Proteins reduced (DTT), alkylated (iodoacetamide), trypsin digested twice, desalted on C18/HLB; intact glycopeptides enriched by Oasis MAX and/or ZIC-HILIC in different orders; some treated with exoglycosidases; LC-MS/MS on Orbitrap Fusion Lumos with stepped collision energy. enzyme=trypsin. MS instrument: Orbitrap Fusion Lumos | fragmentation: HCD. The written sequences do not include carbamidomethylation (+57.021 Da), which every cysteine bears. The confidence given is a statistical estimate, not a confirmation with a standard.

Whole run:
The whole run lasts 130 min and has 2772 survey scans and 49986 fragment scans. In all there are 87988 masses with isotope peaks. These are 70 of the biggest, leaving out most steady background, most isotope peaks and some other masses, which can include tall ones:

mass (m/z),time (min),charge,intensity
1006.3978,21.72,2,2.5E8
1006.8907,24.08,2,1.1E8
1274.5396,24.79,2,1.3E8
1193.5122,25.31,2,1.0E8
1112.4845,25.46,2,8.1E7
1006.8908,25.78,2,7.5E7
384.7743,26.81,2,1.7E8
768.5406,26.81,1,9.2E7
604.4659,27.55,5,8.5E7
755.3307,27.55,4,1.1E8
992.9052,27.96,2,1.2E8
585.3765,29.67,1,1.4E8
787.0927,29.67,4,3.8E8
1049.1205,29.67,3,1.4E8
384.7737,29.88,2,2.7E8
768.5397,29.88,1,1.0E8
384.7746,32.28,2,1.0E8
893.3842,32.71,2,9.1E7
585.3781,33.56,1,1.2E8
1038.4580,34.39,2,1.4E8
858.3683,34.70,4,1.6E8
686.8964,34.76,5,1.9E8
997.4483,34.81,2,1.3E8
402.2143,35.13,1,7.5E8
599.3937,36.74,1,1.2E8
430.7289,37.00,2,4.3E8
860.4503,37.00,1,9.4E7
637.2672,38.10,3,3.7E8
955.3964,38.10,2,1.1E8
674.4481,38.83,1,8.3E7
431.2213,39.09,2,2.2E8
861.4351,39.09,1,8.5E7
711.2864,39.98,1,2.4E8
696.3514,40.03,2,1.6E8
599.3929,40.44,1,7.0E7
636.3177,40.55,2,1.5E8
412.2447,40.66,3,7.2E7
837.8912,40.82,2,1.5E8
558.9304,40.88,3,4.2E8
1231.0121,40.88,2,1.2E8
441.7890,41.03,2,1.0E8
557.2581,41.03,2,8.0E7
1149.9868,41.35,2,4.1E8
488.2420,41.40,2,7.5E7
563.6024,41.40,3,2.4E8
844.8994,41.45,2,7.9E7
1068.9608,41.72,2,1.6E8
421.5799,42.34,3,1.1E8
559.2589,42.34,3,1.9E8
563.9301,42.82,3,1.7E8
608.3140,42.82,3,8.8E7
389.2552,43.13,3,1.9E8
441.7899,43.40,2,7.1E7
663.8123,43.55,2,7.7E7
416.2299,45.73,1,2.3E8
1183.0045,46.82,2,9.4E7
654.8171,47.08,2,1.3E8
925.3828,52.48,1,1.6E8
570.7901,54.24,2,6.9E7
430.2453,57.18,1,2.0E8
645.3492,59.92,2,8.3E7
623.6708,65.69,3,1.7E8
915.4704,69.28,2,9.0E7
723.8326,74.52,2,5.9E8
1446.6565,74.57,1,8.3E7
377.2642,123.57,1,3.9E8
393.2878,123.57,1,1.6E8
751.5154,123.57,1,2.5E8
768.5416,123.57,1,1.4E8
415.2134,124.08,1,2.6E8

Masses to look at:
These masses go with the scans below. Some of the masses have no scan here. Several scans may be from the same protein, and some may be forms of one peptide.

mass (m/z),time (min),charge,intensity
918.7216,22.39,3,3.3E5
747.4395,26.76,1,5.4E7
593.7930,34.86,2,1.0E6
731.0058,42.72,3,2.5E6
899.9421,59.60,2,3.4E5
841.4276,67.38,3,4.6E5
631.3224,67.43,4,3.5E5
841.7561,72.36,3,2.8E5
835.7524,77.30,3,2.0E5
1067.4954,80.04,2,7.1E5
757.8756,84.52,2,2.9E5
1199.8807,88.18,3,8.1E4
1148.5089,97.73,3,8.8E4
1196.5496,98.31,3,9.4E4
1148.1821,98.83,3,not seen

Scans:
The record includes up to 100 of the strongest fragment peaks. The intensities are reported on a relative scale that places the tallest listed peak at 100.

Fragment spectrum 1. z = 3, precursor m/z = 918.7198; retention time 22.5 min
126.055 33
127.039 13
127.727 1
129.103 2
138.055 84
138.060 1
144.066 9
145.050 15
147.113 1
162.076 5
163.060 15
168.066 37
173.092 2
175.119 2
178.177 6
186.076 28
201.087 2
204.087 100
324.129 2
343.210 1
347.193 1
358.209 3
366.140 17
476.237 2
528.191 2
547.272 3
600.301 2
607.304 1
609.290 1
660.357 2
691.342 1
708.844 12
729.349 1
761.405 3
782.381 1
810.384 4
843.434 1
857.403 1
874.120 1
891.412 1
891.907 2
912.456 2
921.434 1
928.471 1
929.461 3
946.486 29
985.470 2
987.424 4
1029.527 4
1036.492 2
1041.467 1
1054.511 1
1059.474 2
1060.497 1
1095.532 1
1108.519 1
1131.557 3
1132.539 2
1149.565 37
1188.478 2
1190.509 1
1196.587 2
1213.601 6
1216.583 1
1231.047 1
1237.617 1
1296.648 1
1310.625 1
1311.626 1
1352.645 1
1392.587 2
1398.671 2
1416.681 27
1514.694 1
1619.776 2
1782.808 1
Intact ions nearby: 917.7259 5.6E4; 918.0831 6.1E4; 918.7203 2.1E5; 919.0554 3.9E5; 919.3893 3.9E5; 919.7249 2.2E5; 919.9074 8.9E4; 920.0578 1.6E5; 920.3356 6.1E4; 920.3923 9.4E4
Annotation: {"HexNAc oxonium": 204.087, "HexNAc fragment oxonium": 138.055, "HexNAc-2H2O oxonium": 168.066, "HexNAc-H2O oxonium": 186.076, "Y1": 1416.681, "HexHexNAc oxonium": 366.140, "Y1++": 708.844, "HexNAc fragment oxonium": 144.066, "Y0": 1213.601, "Y2++": 810.384, "y3": 358.209, "y1-H2O": 129.103, "Y3++ 13C": 891.907, "Hex2HexNAc oxonium": 528.191, "Y2": 1619.776, "Y3++": 891.412, "Y0++": 607.304, "y1": 147.113, "y6": 691.342}
Possible sequences: {"SIAHN[+1540.5285]MTTPNK": 0.90}

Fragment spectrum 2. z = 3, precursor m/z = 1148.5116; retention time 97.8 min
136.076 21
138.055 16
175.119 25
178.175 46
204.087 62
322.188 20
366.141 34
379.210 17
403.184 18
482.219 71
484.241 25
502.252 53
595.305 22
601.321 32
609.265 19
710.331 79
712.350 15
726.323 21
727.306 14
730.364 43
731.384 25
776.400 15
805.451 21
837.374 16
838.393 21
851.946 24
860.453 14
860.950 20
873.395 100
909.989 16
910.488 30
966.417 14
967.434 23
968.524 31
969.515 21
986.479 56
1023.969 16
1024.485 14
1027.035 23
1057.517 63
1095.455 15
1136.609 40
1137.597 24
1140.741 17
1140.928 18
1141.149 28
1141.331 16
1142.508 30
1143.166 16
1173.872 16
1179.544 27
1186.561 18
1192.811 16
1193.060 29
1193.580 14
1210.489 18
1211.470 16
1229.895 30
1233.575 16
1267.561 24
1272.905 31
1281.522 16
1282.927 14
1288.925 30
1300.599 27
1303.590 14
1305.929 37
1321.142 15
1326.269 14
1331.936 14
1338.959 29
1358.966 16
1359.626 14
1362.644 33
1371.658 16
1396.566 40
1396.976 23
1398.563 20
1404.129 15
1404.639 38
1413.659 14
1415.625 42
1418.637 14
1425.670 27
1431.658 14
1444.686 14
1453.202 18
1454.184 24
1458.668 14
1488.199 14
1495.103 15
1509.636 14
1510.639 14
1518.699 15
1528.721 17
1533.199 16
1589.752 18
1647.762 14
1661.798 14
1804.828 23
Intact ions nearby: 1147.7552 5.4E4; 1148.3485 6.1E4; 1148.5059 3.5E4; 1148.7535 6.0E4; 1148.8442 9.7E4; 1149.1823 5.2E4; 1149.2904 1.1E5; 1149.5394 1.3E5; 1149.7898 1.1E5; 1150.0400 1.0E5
Annotation: {"y12": 1396.566, "parent-NH3+++": 1142.508, "y1": 175.119, "b16": 1804.828, "b17++": 967.434, "b15++": 838.393, "imm. Y": 136.076, "y2": 322.188, "y5": 609.265, "y10": 1210.489, "y3": 379.210, "y7": 837.374, "y11": 1281.522, "b18++": 1023.969, "b7": 776.400, "y9": 1095.455, "y13 13C": 1510.639, "y8": 966.417, "b12-H2O": 1359.626, "y13": 1509.636}
Possible sequences: {"KADYQAVDDEIEANIEEIDAN[+0.9840]EEDIDDGFR picked at isotope +1": 0.90}

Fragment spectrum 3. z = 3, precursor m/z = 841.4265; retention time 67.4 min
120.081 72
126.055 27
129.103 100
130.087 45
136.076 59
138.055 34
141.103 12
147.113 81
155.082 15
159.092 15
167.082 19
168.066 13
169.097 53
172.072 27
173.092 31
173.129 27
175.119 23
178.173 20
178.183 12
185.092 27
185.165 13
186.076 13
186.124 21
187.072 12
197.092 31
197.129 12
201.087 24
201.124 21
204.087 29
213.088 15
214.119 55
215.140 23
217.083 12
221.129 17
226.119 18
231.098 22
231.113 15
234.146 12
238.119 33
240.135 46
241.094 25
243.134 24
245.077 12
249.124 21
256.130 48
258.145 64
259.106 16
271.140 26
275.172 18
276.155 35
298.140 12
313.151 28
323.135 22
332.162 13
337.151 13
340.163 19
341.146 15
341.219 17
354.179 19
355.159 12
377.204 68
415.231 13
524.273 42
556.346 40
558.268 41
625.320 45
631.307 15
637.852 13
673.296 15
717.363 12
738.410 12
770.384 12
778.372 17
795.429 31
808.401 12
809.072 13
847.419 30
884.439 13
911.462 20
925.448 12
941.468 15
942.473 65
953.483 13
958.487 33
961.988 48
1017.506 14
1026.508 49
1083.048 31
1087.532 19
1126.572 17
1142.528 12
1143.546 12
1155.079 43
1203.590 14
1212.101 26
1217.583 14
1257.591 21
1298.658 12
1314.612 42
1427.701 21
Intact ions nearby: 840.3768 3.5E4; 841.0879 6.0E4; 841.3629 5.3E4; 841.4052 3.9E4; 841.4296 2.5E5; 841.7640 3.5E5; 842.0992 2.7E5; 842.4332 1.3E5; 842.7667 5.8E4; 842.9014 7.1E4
Annotation: {"y1-H2O": 129.103, "y1": 147.113, "imm. F": 120.081, "y3": 377.204, "y2-H2O": 258.145, "imm. Y": 136.076, "b2": 214.119, "y16++": 1026.508, "y15++": 961.988, "y5": 625.320, "y1-NH3": 130.087, "y19++": 1155.079, "y4": 524.273, "y2": 276.155, "y8": 958.487, "y17++": 1083.048, "b2-NH3": 197.092, "y7": 795.429, "y13++": 847.419, "int SL-CO": 173.129, "int NG": 172.072, "b3": 271.140, "y20++": 1212.101, "int NGS-H2O": 241.094, "int LE": 243.134, "int LT": 215.140, "int ET": 231.098, "int SL": 201.124, "a2": 186.124, "int TF": 249.124, "y14++": 911.462, "b4-H2O": 340.163, "y9": 1087.532, "y18++": 1126.572, "int TF-CO": 221.129, "int NGS": 259.106, "y8-NH3": 941.468, "imm. W": 159.092, "b4-NH3": 341.146, "int ET-H2O": 213.088, "int TF-H2O": 231.113, "y20-NH3++": 1203.590, "y16-H2O++": 1017.506, "y15-NH3++": 953.483, "int LT-H2O": 197.129, "y20+++": 808.401, "y6": 738.410, "y19+++": 770.384}
Possible sequences: {"VNGSLETKYRWTEYGLTFTEK": 0.99}

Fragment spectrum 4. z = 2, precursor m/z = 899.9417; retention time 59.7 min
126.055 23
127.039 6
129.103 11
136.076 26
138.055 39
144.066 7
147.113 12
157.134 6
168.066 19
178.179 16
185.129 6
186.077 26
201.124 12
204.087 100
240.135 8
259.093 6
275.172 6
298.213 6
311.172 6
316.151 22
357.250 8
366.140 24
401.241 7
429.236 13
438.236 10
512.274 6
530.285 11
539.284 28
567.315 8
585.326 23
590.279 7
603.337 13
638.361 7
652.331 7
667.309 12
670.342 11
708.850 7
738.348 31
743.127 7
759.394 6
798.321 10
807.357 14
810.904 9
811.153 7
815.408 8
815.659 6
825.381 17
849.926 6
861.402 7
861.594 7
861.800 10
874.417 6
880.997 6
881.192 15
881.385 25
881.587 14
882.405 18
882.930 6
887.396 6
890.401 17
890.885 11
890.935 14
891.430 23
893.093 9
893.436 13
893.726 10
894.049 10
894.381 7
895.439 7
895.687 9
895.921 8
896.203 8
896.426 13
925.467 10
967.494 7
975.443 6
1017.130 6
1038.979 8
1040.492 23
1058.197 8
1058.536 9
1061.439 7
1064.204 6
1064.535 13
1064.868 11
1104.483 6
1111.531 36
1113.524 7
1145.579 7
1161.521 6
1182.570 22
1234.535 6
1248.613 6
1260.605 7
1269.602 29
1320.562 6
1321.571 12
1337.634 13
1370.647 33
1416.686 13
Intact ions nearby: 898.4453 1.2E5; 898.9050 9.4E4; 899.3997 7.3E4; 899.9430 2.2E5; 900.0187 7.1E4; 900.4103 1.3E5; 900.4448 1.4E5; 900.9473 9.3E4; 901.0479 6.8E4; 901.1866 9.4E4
Annotation: {"y10": 1111.531, "y13": 1370.647, "y12": 1269.602, "y4": 539.284, "imm. Y": 136.076, "y9": 1040.492, "parent-NH3++": 891.430, "b3": 316.151, "y11": 1182.570, "parent-H2O++": 890.935, "b4": 429.236, "b2": 201.124, "y1": 147.113, "b7-H2O": 670.342, "y1-H2O": 129.103, "b5": 530.285, "y3": 438.236, "y8": 925.467, "a4": 401.241, "b13": 1260.605, "b9": 874.417, "b12": 1161.521, "y2": 275.172, "b5-H2O": 512.274, "b8": 759.394}
Possible sequences: {"SIDITSAADSEAVTYQK": 0.99}

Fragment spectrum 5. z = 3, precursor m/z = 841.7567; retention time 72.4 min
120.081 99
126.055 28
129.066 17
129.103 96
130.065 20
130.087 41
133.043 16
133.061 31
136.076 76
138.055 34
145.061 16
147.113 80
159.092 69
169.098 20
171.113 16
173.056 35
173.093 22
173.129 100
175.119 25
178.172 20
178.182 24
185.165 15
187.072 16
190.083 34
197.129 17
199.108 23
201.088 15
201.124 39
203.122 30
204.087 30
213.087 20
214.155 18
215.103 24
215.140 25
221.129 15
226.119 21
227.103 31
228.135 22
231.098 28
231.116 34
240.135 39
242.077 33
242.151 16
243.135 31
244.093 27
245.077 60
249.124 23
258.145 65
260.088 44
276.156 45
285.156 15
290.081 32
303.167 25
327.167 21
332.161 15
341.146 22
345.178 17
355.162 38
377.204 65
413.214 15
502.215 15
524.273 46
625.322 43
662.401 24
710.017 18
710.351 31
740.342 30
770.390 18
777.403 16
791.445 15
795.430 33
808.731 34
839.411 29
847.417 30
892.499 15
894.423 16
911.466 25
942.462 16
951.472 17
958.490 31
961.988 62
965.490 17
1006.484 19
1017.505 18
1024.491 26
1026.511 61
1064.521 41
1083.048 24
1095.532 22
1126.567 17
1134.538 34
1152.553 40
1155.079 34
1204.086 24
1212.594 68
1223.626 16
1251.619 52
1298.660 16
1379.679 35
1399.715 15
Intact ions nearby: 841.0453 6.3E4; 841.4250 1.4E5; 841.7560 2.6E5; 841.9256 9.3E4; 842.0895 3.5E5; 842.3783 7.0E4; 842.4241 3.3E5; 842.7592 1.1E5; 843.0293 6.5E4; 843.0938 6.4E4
Compared with scan 3, the neutral mass is about 0.99 Da heavier. The peaks in common include scan 3's y13++, y14++, y15++, y16++, y17++, y18++, y19++ and y19+++. Shifted by that mass, divided by the ion's charge: scan 3's b2 to 215.103, y20++ to 1212.594, y20+++ to 808.731.
Annotation: {"imm. F": 120.081, "y1-H2O": 129.103, "y1": 147.113, "imm. Y": 136.076, "imm. W": 159.092, "y20++": 1212.594, "y3": 377.204, "y2-H2O": 258.145, "y15++": 961.988, "y16++": 1026.511, "y4": 524.273, "y2": 276.156, "int N[+0.9840]GS": 260.088, "y5": 625.322, "y1-NH3": 130.087, "y19++": 1155.079, "y20+++": 808.731, "y7": 795.430, "int N[+0.9840]GS-H2O": 242.077, "b12-NH3++": 710.351, "y8": 958.490, "y13++": 847.417, "y14++": 911.466, "y17++": 1083.048, "b2": 215.103, "y20-NH3++": 1204.086, "b4-H2O": 341.146, "y19+++": 770.390, "y16-H2O++": 1017.505, "y18++": 1126.567}
Possible sequences: {"VN[+0.9840]GSLETKYRWTEYGLTFTEK": 0.99}

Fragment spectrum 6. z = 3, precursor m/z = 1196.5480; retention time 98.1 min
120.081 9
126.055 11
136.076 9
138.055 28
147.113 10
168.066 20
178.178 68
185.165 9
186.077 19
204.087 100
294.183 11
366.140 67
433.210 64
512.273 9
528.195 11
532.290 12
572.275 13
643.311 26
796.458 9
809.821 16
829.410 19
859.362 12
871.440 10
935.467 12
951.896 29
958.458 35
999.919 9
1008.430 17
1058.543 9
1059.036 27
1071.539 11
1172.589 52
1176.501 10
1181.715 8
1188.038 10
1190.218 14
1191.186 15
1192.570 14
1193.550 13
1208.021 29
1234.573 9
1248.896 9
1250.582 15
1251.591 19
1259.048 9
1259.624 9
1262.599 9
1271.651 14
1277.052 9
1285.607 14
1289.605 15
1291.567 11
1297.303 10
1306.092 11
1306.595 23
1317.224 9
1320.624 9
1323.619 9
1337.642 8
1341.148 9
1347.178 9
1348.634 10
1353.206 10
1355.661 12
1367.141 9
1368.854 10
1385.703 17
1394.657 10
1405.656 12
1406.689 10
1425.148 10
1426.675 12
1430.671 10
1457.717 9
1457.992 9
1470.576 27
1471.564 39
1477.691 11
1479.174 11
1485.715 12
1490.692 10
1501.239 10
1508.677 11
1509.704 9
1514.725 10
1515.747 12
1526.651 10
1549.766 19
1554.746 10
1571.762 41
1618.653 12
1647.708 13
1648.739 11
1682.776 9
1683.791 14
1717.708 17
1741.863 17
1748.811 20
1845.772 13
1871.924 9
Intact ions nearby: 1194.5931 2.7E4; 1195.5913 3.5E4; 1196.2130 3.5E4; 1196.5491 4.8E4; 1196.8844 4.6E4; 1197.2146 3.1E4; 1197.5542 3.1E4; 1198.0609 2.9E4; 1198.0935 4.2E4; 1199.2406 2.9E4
Annotation: {"y10": 1172.589, "y14": 1571.762, "b13": 1471.564, "y8": 958.458, "b22++": 1208.021, "b17++": 951.896, "y19++ 13C": 1059.036, "y5": 643.311, "b24-NH3++": 1306.595, "y7": 829.410, "b15": 1717.708, "y16": 1741.863, "b18++": 1008.430, "y12": 1385.703, "b14++": 809.821, "parent-H2O+++": 1190.218, "y11": 1271.651, "y4": 572.275, "b16": 1845.772, "b14": 1618.653, "b15++": 859.362, "y17++": 935.467, "y9": 1071.539, "y2": 294.183, "b24-H2O++": 1306.092, "y16++": 871.440, "y13": 1514.725, "y14-NH3": 1554.746, "y1": 147.113, "b18-NH3++": 999.919, "imm. F": 120.081, "imm. Y": 136.076, "y19++": 1058.543}
Possible sequences: {"HDSEQ[+0.9840]DNSDNNTIFVQGLGENVTIESVADYFK picked at isotope +1": 0.90}

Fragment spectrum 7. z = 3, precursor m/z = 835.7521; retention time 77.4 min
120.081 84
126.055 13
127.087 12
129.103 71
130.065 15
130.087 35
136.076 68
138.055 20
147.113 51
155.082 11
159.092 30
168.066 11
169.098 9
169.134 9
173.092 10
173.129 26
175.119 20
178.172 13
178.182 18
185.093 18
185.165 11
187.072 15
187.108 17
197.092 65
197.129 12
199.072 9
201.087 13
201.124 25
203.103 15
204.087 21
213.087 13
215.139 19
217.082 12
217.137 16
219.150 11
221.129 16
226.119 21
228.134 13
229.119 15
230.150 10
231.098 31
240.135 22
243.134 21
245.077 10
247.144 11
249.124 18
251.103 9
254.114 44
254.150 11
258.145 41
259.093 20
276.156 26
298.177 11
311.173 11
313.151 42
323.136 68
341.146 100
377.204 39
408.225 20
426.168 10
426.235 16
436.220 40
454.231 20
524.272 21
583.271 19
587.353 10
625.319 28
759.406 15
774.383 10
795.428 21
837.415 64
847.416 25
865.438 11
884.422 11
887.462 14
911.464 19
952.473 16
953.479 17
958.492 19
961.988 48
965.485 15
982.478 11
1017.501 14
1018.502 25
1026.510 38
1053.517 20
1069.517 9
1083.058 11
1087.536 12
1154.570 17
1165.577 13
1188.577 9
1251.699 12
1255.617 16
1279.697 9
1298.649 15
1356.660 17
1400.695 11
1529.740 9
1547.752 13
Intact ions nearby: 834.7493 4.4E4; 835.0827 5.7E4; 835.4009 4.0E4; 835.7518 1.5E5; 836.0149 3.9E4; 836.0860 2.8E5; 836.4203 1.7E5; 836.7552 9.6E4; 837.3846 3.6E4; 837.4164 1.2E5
Against scan 3, the neutral mass is about 17.02 Da lighter. Recurring here: scan 3's y7, y8, y9, y13++, y14++, y15++, y16++ and y17++. Moved by the same mass: scan 3's b2 to 197.092, b3 to 254.114.
Annotation: {"b4": 341.146, "imm. F": 120.081, "y1-H2O": 129.103, "b4-H2O": 323.136, "imm. Y": 136.076, "b2": 197.092, "y1": 147.113, "y15++": 961.988, "b3": 254.114, "a4": 313.151, "y2-H2O": 258.145, "b5-H2O": 436.220, "y3": 377.204, "y16++": 1026.510, "y1-NH3": 130.087, "int ET": 231.098, "imm. W": 159.092, "y5": 625.319, "int SL-CO": 173.129, "y2": 276.156, "y13++": 847.416, "int SL": 201.124, "y7": 795.428, "a3": 226.119, "y4": 524.272, "int LE": 243.134, "b5": 454.231, "y8": 958.492, "int LT": 215.139, "b6": 583.271, "y14++": 911.464, "int TF": 249.124, "y11-H2O": 1356.660, "y15-NH3++": 953.479, "a5": 426.235, "int TF-CO": 221.129, "int ET-CO": 203.103, "y16-H2O++": 1017.501, "int ET-H2O": 213.087, "b13": 1547.752, "int LT-H2O": 197.129, "y9": 1087.536, "b15++": 884.422, "b12-H2O": 1400.695, "y17++": 1083.058, "b17-H2O++": 982.478, "b13++": 774.383, "int TK": 230.150, "a2": 169.098, "b13-H2O": 1529.740, "y9-H2O": 1069.517, "y10": 1188.577}
Possible sequences: {"VN[-17.0265]GSLETKYRWTEYGLTFTEK": 0.75, "something else": 0.25}

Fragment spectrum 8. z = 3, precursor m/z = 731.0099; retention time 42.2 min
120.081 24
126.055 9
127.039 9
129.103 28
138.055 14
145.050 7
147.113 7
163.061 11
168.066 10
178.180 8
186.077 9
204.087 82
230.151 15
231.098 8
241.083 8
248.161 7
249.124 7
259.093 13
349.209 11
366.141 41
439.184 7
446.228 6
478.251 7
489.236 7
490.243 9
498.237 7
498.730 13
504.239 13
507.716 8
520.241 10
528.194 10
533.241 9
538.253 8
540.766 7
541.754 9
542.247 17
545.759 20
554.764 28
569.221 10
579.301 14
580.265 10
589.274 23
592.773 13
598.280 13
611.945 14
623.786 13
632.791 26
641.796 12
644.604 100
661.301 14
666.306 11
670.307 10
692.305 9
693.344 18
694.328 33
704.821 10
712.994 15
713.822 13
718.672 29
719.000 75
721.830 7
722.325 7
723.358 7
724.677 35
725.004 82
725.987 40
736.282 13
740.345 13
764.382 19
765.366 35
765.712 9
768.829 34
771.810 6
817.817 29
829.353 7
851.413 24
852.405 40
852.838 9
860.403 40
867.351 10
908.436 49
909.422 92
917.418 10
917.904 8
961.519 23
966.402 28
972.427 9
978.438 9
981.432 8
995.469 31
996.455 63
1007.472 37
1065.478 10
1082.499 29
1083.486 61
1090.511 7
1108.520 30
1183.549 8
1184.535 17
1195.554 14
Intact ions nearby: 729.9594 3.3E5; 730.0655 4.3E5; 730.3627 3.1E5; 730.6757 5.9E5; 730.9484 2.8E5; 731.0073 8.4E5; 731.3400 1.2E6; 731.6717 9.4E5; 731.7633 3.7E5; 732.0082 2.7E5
Annotation: {"y9": 909.422, "parent-H2O+++": 725.004, "y10": 996.455, "y11": 1083.486, "b8": 860.403, "y8": 852.405, "b9": 1007.472, "y7": 765.366, "y6": 694.328, "b10": 1108.520, "y1-H2O": 129.103, "b10++": 554.764, "b12-H2O++": 632.791, "imm. F": 120.081, "b11-H2O++": 589.274, "b10-H2O++": 545.759, "y11++": 542.247, "y12": 1184.535, "b2": 230.151, "b11": 1195.554, "y5": 579.301, "b13-H2O++": 661.301, "b9++": 504.239, "b11++": 598.280, "y12++": 592.773, "b14++": 713.822, "y10++": 498.730, "b12++": 641.796, "y13++": 666.306, "y3": 349.209, "b13++": 670.307, "b14-H2O++": 704.821, "y11-H2O": 1065.478, "y10-H2O": 978.438, "y11-H2O++": 533.241, "b19++": 972.427, "y19++": 981.432, "int TE": 231.098, "y1": 147.113, "y4": 478.251, "b10-H2O": 1090.511, "int FT": 249.124, "y2": 248.161, "b4": 446.228}
Possible sequences: {"TKSEN[+0.9840]GLEFTSSGSAN[+0.9840]TETTK": 0.50, "TKSEN[+0.9840]GLEFTSSGSANTETTK picked at isotope +1": 0.35, "something else": 0.15}

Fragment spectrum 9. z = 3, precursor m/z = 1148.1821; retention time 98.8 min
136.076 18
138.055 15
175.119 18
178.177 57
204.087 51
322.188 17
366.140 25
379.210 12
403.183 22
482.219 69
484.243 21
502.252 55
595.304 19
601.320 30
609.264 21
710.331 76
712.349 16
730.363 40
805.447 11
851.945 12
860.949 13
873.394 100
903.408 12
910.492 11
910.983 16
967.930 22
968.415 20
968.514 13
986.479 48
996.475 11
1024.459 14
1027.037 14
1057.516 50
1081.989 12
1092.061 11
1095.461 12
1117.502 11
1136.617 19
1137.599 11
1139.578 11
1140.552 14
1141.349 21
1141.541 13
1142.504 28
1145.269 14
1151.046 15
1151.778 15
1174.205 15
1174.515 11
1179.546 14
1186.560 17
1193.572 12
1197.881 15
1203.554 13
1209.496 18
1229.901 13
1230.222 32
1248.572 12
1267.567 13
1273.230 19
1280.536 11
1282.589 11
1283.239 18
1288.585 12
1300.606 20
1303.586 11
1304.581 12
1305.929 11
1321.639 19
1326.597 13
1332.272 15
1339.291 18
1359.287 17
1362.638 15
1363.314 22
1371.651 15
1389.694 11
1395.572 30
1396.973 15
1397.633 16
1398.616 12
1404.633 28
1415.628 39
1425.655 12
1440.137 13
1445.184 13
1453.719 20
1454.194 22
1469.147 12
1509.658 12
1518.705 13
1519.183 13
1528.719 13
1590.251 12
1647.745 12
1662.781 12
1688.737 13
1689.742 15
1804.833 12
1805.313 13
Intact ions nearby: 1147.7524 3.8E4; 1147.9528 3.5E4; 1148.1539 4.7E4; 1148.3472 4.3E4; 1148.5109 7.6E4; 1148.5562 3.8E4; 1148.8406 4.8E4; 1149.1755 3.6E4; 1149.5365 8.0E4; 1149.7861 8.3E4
Annotation: {"y12": 1395.572, "parent-NH3+++": 1142.504, "b17++": 967.930, "y5": 609.264, "imm. Y": 136.076, "y10": 1209.496, "y1": 175.119, "y2": 322.188, "b18++": 1024.459, "b11": 1248.572, "b16++": 903.408, "y3": 379.210, "y9": 1095.461, "b19++": 1081.989, "b20++": 1117.502, "b23++": 1303.586, "y11": 1280.536, "b21++": 1174.515}
Possible sequences: {"KADYQAVDDEIEAN[+0.9840]IEEIDANEEDIDDGFR": 0.80, "something else": 0.20}

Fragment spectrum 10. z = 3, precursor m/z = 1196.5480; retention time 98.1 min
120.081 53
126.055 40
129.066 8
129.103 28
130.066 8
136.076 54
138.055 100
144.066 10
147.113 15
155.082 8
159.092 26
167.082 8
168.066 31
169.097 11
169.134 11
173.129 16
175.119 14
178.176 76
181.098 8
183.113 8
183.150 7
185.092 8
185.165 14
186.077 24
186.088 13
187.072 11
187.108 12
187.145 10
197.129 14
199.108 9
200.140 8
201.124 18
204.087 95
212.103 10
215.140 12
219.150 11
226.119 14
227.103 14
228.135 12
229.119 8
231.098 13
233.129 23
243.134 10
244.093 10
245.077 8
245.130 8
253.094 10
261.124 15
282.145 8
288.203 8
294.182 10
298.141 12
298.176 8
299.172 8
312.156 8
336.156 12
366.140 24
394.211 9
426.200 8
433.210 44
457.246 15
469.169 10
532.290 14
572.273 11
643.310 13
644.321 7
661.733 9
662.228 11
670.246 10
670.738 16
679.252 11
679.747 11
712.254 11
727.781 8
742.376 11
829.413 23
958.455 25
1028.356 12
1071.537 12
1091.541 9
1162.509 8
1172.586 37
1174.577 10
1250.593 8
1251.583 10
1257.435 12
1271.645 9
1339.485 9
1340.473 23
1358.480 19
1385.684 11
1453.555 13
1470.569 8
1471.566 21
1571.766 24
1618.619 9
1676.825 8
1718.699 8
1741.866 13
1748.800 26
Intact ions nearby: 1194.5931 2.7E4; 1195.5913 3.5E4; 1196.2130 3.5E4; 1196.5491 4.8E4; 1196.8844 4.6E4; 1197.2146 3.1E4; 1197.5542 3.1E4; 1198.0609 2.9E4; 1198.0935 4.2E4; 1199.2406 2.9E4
Annotation: {"imm. Y": 136.076, "imm. F": 120.081, "y10": 1172.586, "y1-H2O": 129.103, "y8": 958.455, "y14": 1571.766, "b12-H2O": 1340.473, "y7": 829.413, "b13": 1471.566, "b12": 1358.480, "b12-H2O++": 670.738, "y1": 147.113, "y3": 457.246, "y16": 1741.866, "b13-H2O": 1453.555, "y5": 643.310, "y9": 1071.537, "b9": 1028.356, "b11": 1257.435, "int GLG": 228.135, "b6": 712.254, "b12++": 679.747, "y12": 1385.684, "y4": 572.273, "y6": 742.376, "b2": 253.094, "b4": 469.169, "y2": 294.182, "y11": 1271.645, "b14": 1618.619, "int QGL": 299.172}
Possible sequences: {"HDSEQDNSDNN[+0.9840]TIFVQGLGENVTIESVADYFK picked at isotope +1": 0.90}

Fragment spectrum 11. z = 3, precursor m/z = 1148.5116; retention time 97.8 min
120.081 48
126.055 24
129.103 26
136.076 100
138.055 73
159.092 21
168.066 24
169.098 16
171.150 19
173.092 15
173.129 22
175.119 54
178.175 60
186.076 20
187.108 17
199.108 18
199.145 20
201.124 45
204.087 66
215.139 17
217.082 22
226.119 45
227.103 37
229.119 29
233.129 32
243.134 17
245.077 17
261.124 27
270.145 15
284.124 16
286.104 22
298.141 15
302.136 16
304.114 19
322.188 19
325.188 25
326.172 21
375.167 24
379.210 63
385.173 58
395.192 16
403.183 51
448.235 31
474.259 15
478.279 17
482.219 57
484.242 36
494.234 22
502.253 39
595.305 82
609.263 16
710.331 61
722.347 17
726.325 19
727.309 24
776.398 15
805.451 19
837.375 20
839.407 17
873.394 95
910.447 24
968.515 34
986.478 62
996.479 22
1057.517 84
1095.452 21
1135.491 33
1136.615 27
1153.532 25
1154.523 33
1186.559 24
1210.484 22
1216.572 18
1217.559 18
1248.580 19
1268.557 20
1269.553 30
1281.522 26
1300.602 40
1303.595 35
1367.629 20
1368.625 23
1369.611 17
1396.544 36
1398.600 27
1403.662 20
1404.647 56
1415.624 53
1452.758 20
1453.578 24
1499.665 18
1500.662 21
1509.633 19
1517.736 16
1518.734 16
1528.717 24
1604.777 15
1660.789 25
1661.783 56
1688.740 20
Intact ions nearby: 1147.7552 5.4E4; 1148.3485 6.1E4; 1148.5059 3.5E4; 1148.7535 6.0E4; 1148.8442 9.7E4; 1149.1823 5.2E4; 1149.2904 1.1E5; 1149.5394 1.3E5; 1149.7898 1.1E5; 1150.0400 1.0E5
Annotation: {"imm. Y": 136.076, "y3": 379.210, "y1": 175.119, "imm. F": 120.081, "y12": 1396.544, "y20++": 1154.523, "b10": 1135.491, "y11": 1281.522, "y10": 1210.484, "y4": 494.234, "y9": 1095.452, "y7": 837.375, "y2": 322.188, "b11": 1248.580, "y13": 1509.633, "y6": 722.347, "y5": 609.263, "b3-NH3": 298.141, "b7": 776.398}
Possible sequences: {"KADYQAVDDEIEANIEEIDAN[+0.9840]EEDIDDGFR picked at isotope +1": 0.85, "something else": 0.15}

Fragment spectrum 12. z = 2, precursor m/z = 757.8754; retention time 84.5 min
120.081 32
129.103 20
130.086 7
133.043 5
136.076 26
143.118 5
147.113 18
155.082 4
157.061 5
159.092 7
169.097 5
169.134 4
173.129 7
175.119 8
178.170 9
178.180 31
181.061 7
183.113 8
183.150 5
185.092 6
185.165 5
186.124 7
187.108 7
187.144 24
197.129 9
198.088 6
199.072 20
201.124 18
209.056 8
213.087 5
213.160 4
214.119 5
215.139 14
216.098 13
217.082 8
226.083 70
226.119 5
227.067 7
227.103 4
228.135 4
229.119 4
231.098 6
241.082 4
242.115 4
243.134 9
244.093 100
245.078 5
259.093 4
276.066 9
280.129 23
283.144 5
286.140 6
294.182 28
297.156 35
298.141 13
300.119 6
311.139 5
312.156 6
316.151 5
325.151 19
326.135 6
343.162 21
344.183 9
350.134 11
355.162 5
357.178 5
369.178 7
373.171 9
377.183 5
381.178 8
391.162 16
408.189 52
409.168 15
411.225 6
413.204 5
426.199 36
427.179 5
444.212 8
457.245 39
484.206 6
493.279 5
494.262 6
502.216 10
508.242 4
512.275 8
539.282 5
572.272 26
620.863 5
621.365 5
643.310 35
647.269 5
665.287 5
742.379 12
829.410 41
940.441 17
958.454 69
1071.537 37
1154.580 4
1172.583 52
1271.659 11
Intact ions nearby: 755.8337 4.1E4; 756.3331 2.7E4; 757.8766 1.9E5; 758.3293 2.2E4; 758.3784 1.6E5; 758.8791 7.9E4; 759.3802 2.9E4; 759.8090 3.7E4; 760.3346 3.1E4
Annotation: {"b2": 244.093, "b2-H2O": 226.083, "y8": 958.454, "y10": 1172.583, "y7": 829.410, "y3": 457.245, "y9": 1071.537, "b4-H2O": 426.199, "y5": 643.310, "imm. F": 120.081, "y2": 294.182, "imm. Y": 136.076, "y4": 572.272, "int TI-CO": 187.144, "b3": 343.162, "int ES-H2O": 199.072, "y1-H2O": 129.103, "b3-H2O": 325.151, "y1": 147.113, "int VT": 201.124, "y8-H2O": 940.441, "int TI": 215.139, "a2": 216.098, "int ESV-H2O": 298.141, "y6": 742.379, "y11": 1271.659, "int ADY": 350.134, "int SVAD": 373.171, "int IE": 243.134, "int TI-H2O": 197.129, "int TIE": 344.183, "int VT-H2O": 183.113, "int ES": 217.082, "b4": 444.212, "y1-NH3": 130.086, "int VT-CO": 173.129, "int NV-CO": 186.124, "int SV": 187.108, "b2-NH3": 227.067, "b3-NH3": 326.135, "int VAD": 286.140, "b5-H2O": 539.282, "int YF-CO": 283.144, "int YF": 311.139, "int ESV": 316.151, "int SV-H2O": 169.097, "b4-NH3": 427.179, "int NV": 214.119, "y10-H2O": 1154.580}
Possible sequences: {"ENVTIESVADYFK": 0.99}

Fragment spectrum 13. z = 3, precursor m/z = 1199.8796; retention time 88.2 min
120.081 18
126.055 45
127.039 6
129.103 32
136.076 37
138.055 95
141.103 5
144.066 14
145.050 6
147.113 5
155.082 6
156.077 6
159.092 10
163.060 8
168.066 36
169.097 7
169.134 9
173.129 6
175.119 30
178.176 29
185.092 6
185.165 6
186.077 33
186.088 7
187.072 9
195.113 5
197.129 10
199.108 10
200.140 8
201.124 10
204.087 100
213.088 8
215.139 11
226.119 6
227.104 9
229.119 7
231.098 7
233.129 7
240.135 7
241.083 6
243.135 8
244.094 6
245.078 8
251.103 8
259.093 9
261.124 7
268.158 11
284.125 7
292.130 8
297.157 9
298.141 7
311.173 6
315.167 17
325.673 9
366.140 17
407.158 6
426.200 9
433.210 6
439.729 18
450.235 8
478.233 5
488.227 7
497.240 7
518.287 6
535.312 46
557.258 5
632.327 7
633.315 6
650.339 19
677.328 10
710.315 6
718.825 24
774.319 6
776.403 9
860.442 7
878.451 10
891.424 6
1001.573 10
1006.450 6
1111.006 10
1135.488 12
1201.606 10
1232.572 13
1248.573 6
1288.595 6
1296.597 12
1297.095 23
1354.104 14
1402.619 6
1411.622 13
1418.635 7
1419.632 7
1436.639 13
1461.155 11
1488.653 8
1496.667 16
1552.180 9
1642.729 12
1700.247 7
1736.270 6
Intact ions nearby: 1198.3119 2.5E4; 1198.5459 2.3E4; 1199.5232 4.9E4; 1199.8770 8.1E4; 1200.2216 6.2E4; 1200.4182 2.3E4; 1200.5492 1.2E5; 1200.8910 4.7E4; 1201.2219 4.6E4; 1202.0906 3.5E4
Annotation: {"y4": 535.312, "imm. Y": 136.076, "y1": 175.119, "y12++": 718.825, "y22++ 13C": 1297.095, "y5": 650.339, "imm. F": 120.081, "y7++": 439.729, "b3": 315.167, "y26++": 1496.667, "y23++": 1354.104, "y24++": 1411.622, "y12": 1436.639, "b10": 1135.488, "y22++": 1296.597, "y4++": 268.158, "y25++": 1461.155, "y7": 878.451, "y19++": 1111.006, "b6": 677.328, "b3-H2O": 297.157, "y5++": 325.673, "b7": 776.403, "b2": 200.140, "a4": 450.235, "b3-NH3": 298.141, "y12-H2O 13C": 1419.632, "y5-H2O": 632.327, "y12-H2O": 1418.635, "y8++": 497.240, "y7-H2O": 860.442, "b11": 1248.573, "int DYQ": 407.158, "b8": 891.424, "y4-NH3": 518.287, "y5-NH3": 633.315, "b9": 1006.450, "y12-NH3++": 710.315, "y24-H2O++": 1402.619, "b4": 478.233}
Possible sequences: {"KADYQAVDDEIEANIEEIDANEEDIDDGFRR": 0.99}

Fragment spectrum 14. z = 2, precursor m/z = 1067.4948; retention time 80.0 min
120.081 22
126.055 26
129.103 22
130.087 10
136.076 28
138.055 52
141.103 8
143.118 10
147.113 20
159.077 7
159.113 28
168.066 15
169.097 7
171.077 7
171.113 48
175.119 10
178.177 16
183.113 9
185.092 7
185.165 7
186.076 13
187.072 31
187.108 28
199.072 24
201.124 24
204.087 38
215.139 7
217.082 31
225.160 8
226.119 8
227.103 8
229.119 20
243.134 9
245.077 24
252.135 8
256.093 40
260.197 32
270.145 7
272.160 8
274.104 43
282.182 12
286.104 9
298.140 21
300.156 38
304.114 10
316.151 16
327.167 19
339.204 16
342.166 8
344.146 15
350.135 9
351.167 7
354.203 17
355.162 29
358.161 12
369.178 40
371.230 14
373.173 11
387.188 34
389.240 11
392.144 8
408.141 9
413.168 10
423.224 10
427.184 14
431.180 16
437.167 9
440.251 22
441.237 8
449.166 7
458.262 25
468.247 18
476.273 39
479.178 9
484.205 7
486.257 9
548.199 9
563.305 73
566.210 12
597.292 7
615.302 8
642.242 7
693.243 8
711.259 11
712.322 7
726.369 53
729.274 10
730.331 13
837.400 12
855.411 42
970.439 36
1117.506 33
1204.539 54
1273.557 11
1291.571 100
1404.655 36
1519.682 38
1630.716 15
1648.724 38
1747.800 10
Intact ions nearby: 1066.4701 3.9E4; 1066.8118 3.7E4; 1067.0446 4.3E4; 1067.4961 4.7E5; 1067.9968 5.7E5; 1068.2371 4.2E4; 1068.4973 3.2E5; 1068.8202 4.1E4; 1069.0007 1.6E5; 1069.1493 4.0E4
Annotation: {"y11": 1291.571, "y5": 563.305, "y10": 1204.539, "y6": 726.369, "b2": 171.113, "int GES": 274.104, "y7": 855.411, "int GES-H2O": 256.093, "b4-H2O": 369.178, "y4": 476.273, "y14": 1648.724, "b3": 300.156, "y13": 1519.682, "y12": 1404.655, "y8": 970.439, "b4": 387.188, "y9": 1117.506, "y2": 260.197, "int ES": 217.082, "int GE": 187.072, "imm. Y": 136.076, "int SV": 187.108, "int SV-CO": 159.113, "y4-H2O": 458.262, "int Q[+0.9840]D": 245.077, "int LS": 201.124, "int ES-H2O": 199.072, "imm. F": 120.081, "y1-H2O": 129.103, "int ESV-H2O": 298.140, "y1": 147.113, "int VQ[+0.9840]": 229.119, "b5-H2O": 468.247, "int SVQ[+0.9840]D": 431.180, "int ESV": 316.151, "int VQ[+0.9840]D": 344.146, "y14-H2O": 1630.716, "y3-H2O": 371.230, "b7": 730.331, "y7-H2O": 837.400, "int Q[+0.9840]DL": 358.161, "y11-H2O": 1273.557, "y3": 389.240, "int GESV": 373.173, "y15": 1747.800, "int SSE": 304.114, "a2": 143.118, "y1-NH3": 130.087, "int SSFD": 437.167, "int SFDE": 479.178, "int DEY": 408.141, "int EL": 243.134, "int SSE-H2O": 286.104, "int SFD": 350.135, "b5": 486.257, "int LS-H2O": 183.113, "b6": 615.302, "int FDE": 392.144, "a3": 272.160, "b7-H2O": 712.322, "int EL-CO": 215.139, "int SV-H2O": 169.097, "b6-H2O": 597.292, "int GE-CO": 159.077}
Possible sequences: {"LGESVQ[+0.9840]DLSSFDEYSSELK": 0.99}

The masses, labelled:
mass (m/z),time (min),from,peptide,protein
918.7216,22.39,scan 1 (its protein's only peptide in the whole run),SIAHN[+1540.5285]MTTPNK,Gabra6 (or a close relative) (rests on one peptide)
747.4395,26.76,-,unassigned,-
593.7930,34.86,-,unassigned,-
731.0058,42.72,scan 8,TKSEN[+0.9840]GLEFTSSGSAN[+0.9840]TETTK (uncertain),Vdac1
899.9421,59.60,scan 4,SIDITSAADSEAVTYQK,Capn2
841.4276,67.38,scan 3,VNGSLETKYRWTEYGLTFTEK,Vdac1
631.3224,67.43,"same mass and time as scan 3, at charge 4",VNGSLETKYRWTEYGLTFTEK,Vdac1
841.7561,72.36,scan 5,VN[+0.9840]GSLETKYRWTEYGLTFTEK,Vdac1
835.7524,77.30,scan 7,VN[-17.0265]GSLETKYRWTEYGLTFTEK (uncertain),"Vdac1, if the peptide is right"
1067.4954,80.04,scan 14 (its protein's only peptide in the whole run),LGESVQ[+0.9840]DLSSFDEYSSELK,Atp6v1h (rests on one peptide)
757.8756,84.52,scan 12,ENVTIESVADYFK,Fus
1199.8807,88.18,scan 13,KADYQAVDDEIEANIEEIDANEEDIDDGFRR,Capn2
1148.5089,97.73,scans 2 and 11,KADYQAVDDEIEANIEEIDAN[+0.9840]EEDIDDGFR picked at isotope +1,Capn2
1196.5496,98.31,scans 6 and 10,HDSEQ[+0.9840]DNSDNNTIFVQGLGENVTIESVADYFK picked at isotope +1,Fus
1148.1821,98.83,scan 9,KADYQAVDDEIEAN[+0.9840]IEEIDANEEDIDDGFR (uncertain),"Capn2, if the peptide is right"

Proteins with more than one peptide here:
- Scans 2, 4, 11 and 13: 3 peptides of Calpain-2 catalytic subunit (Capn2, O08529). These scans cover residues 241-257 and 506-536 of its 700 residues. Scan 9 may belong here too.
- Scans 3, 5 and 8: 2 peptides of Non-selective voltage-gated ion channel VDAC1 (Vdac1, Q60932). These scans cover residues 46-87 of its 296 residues. Scan 7 may belong here too.
- Scans 6, 10 and 12: 2 peptides of RNA-binding protein FUS (Fus, P56959). These scans cover residues 268-299 of its 518 residues.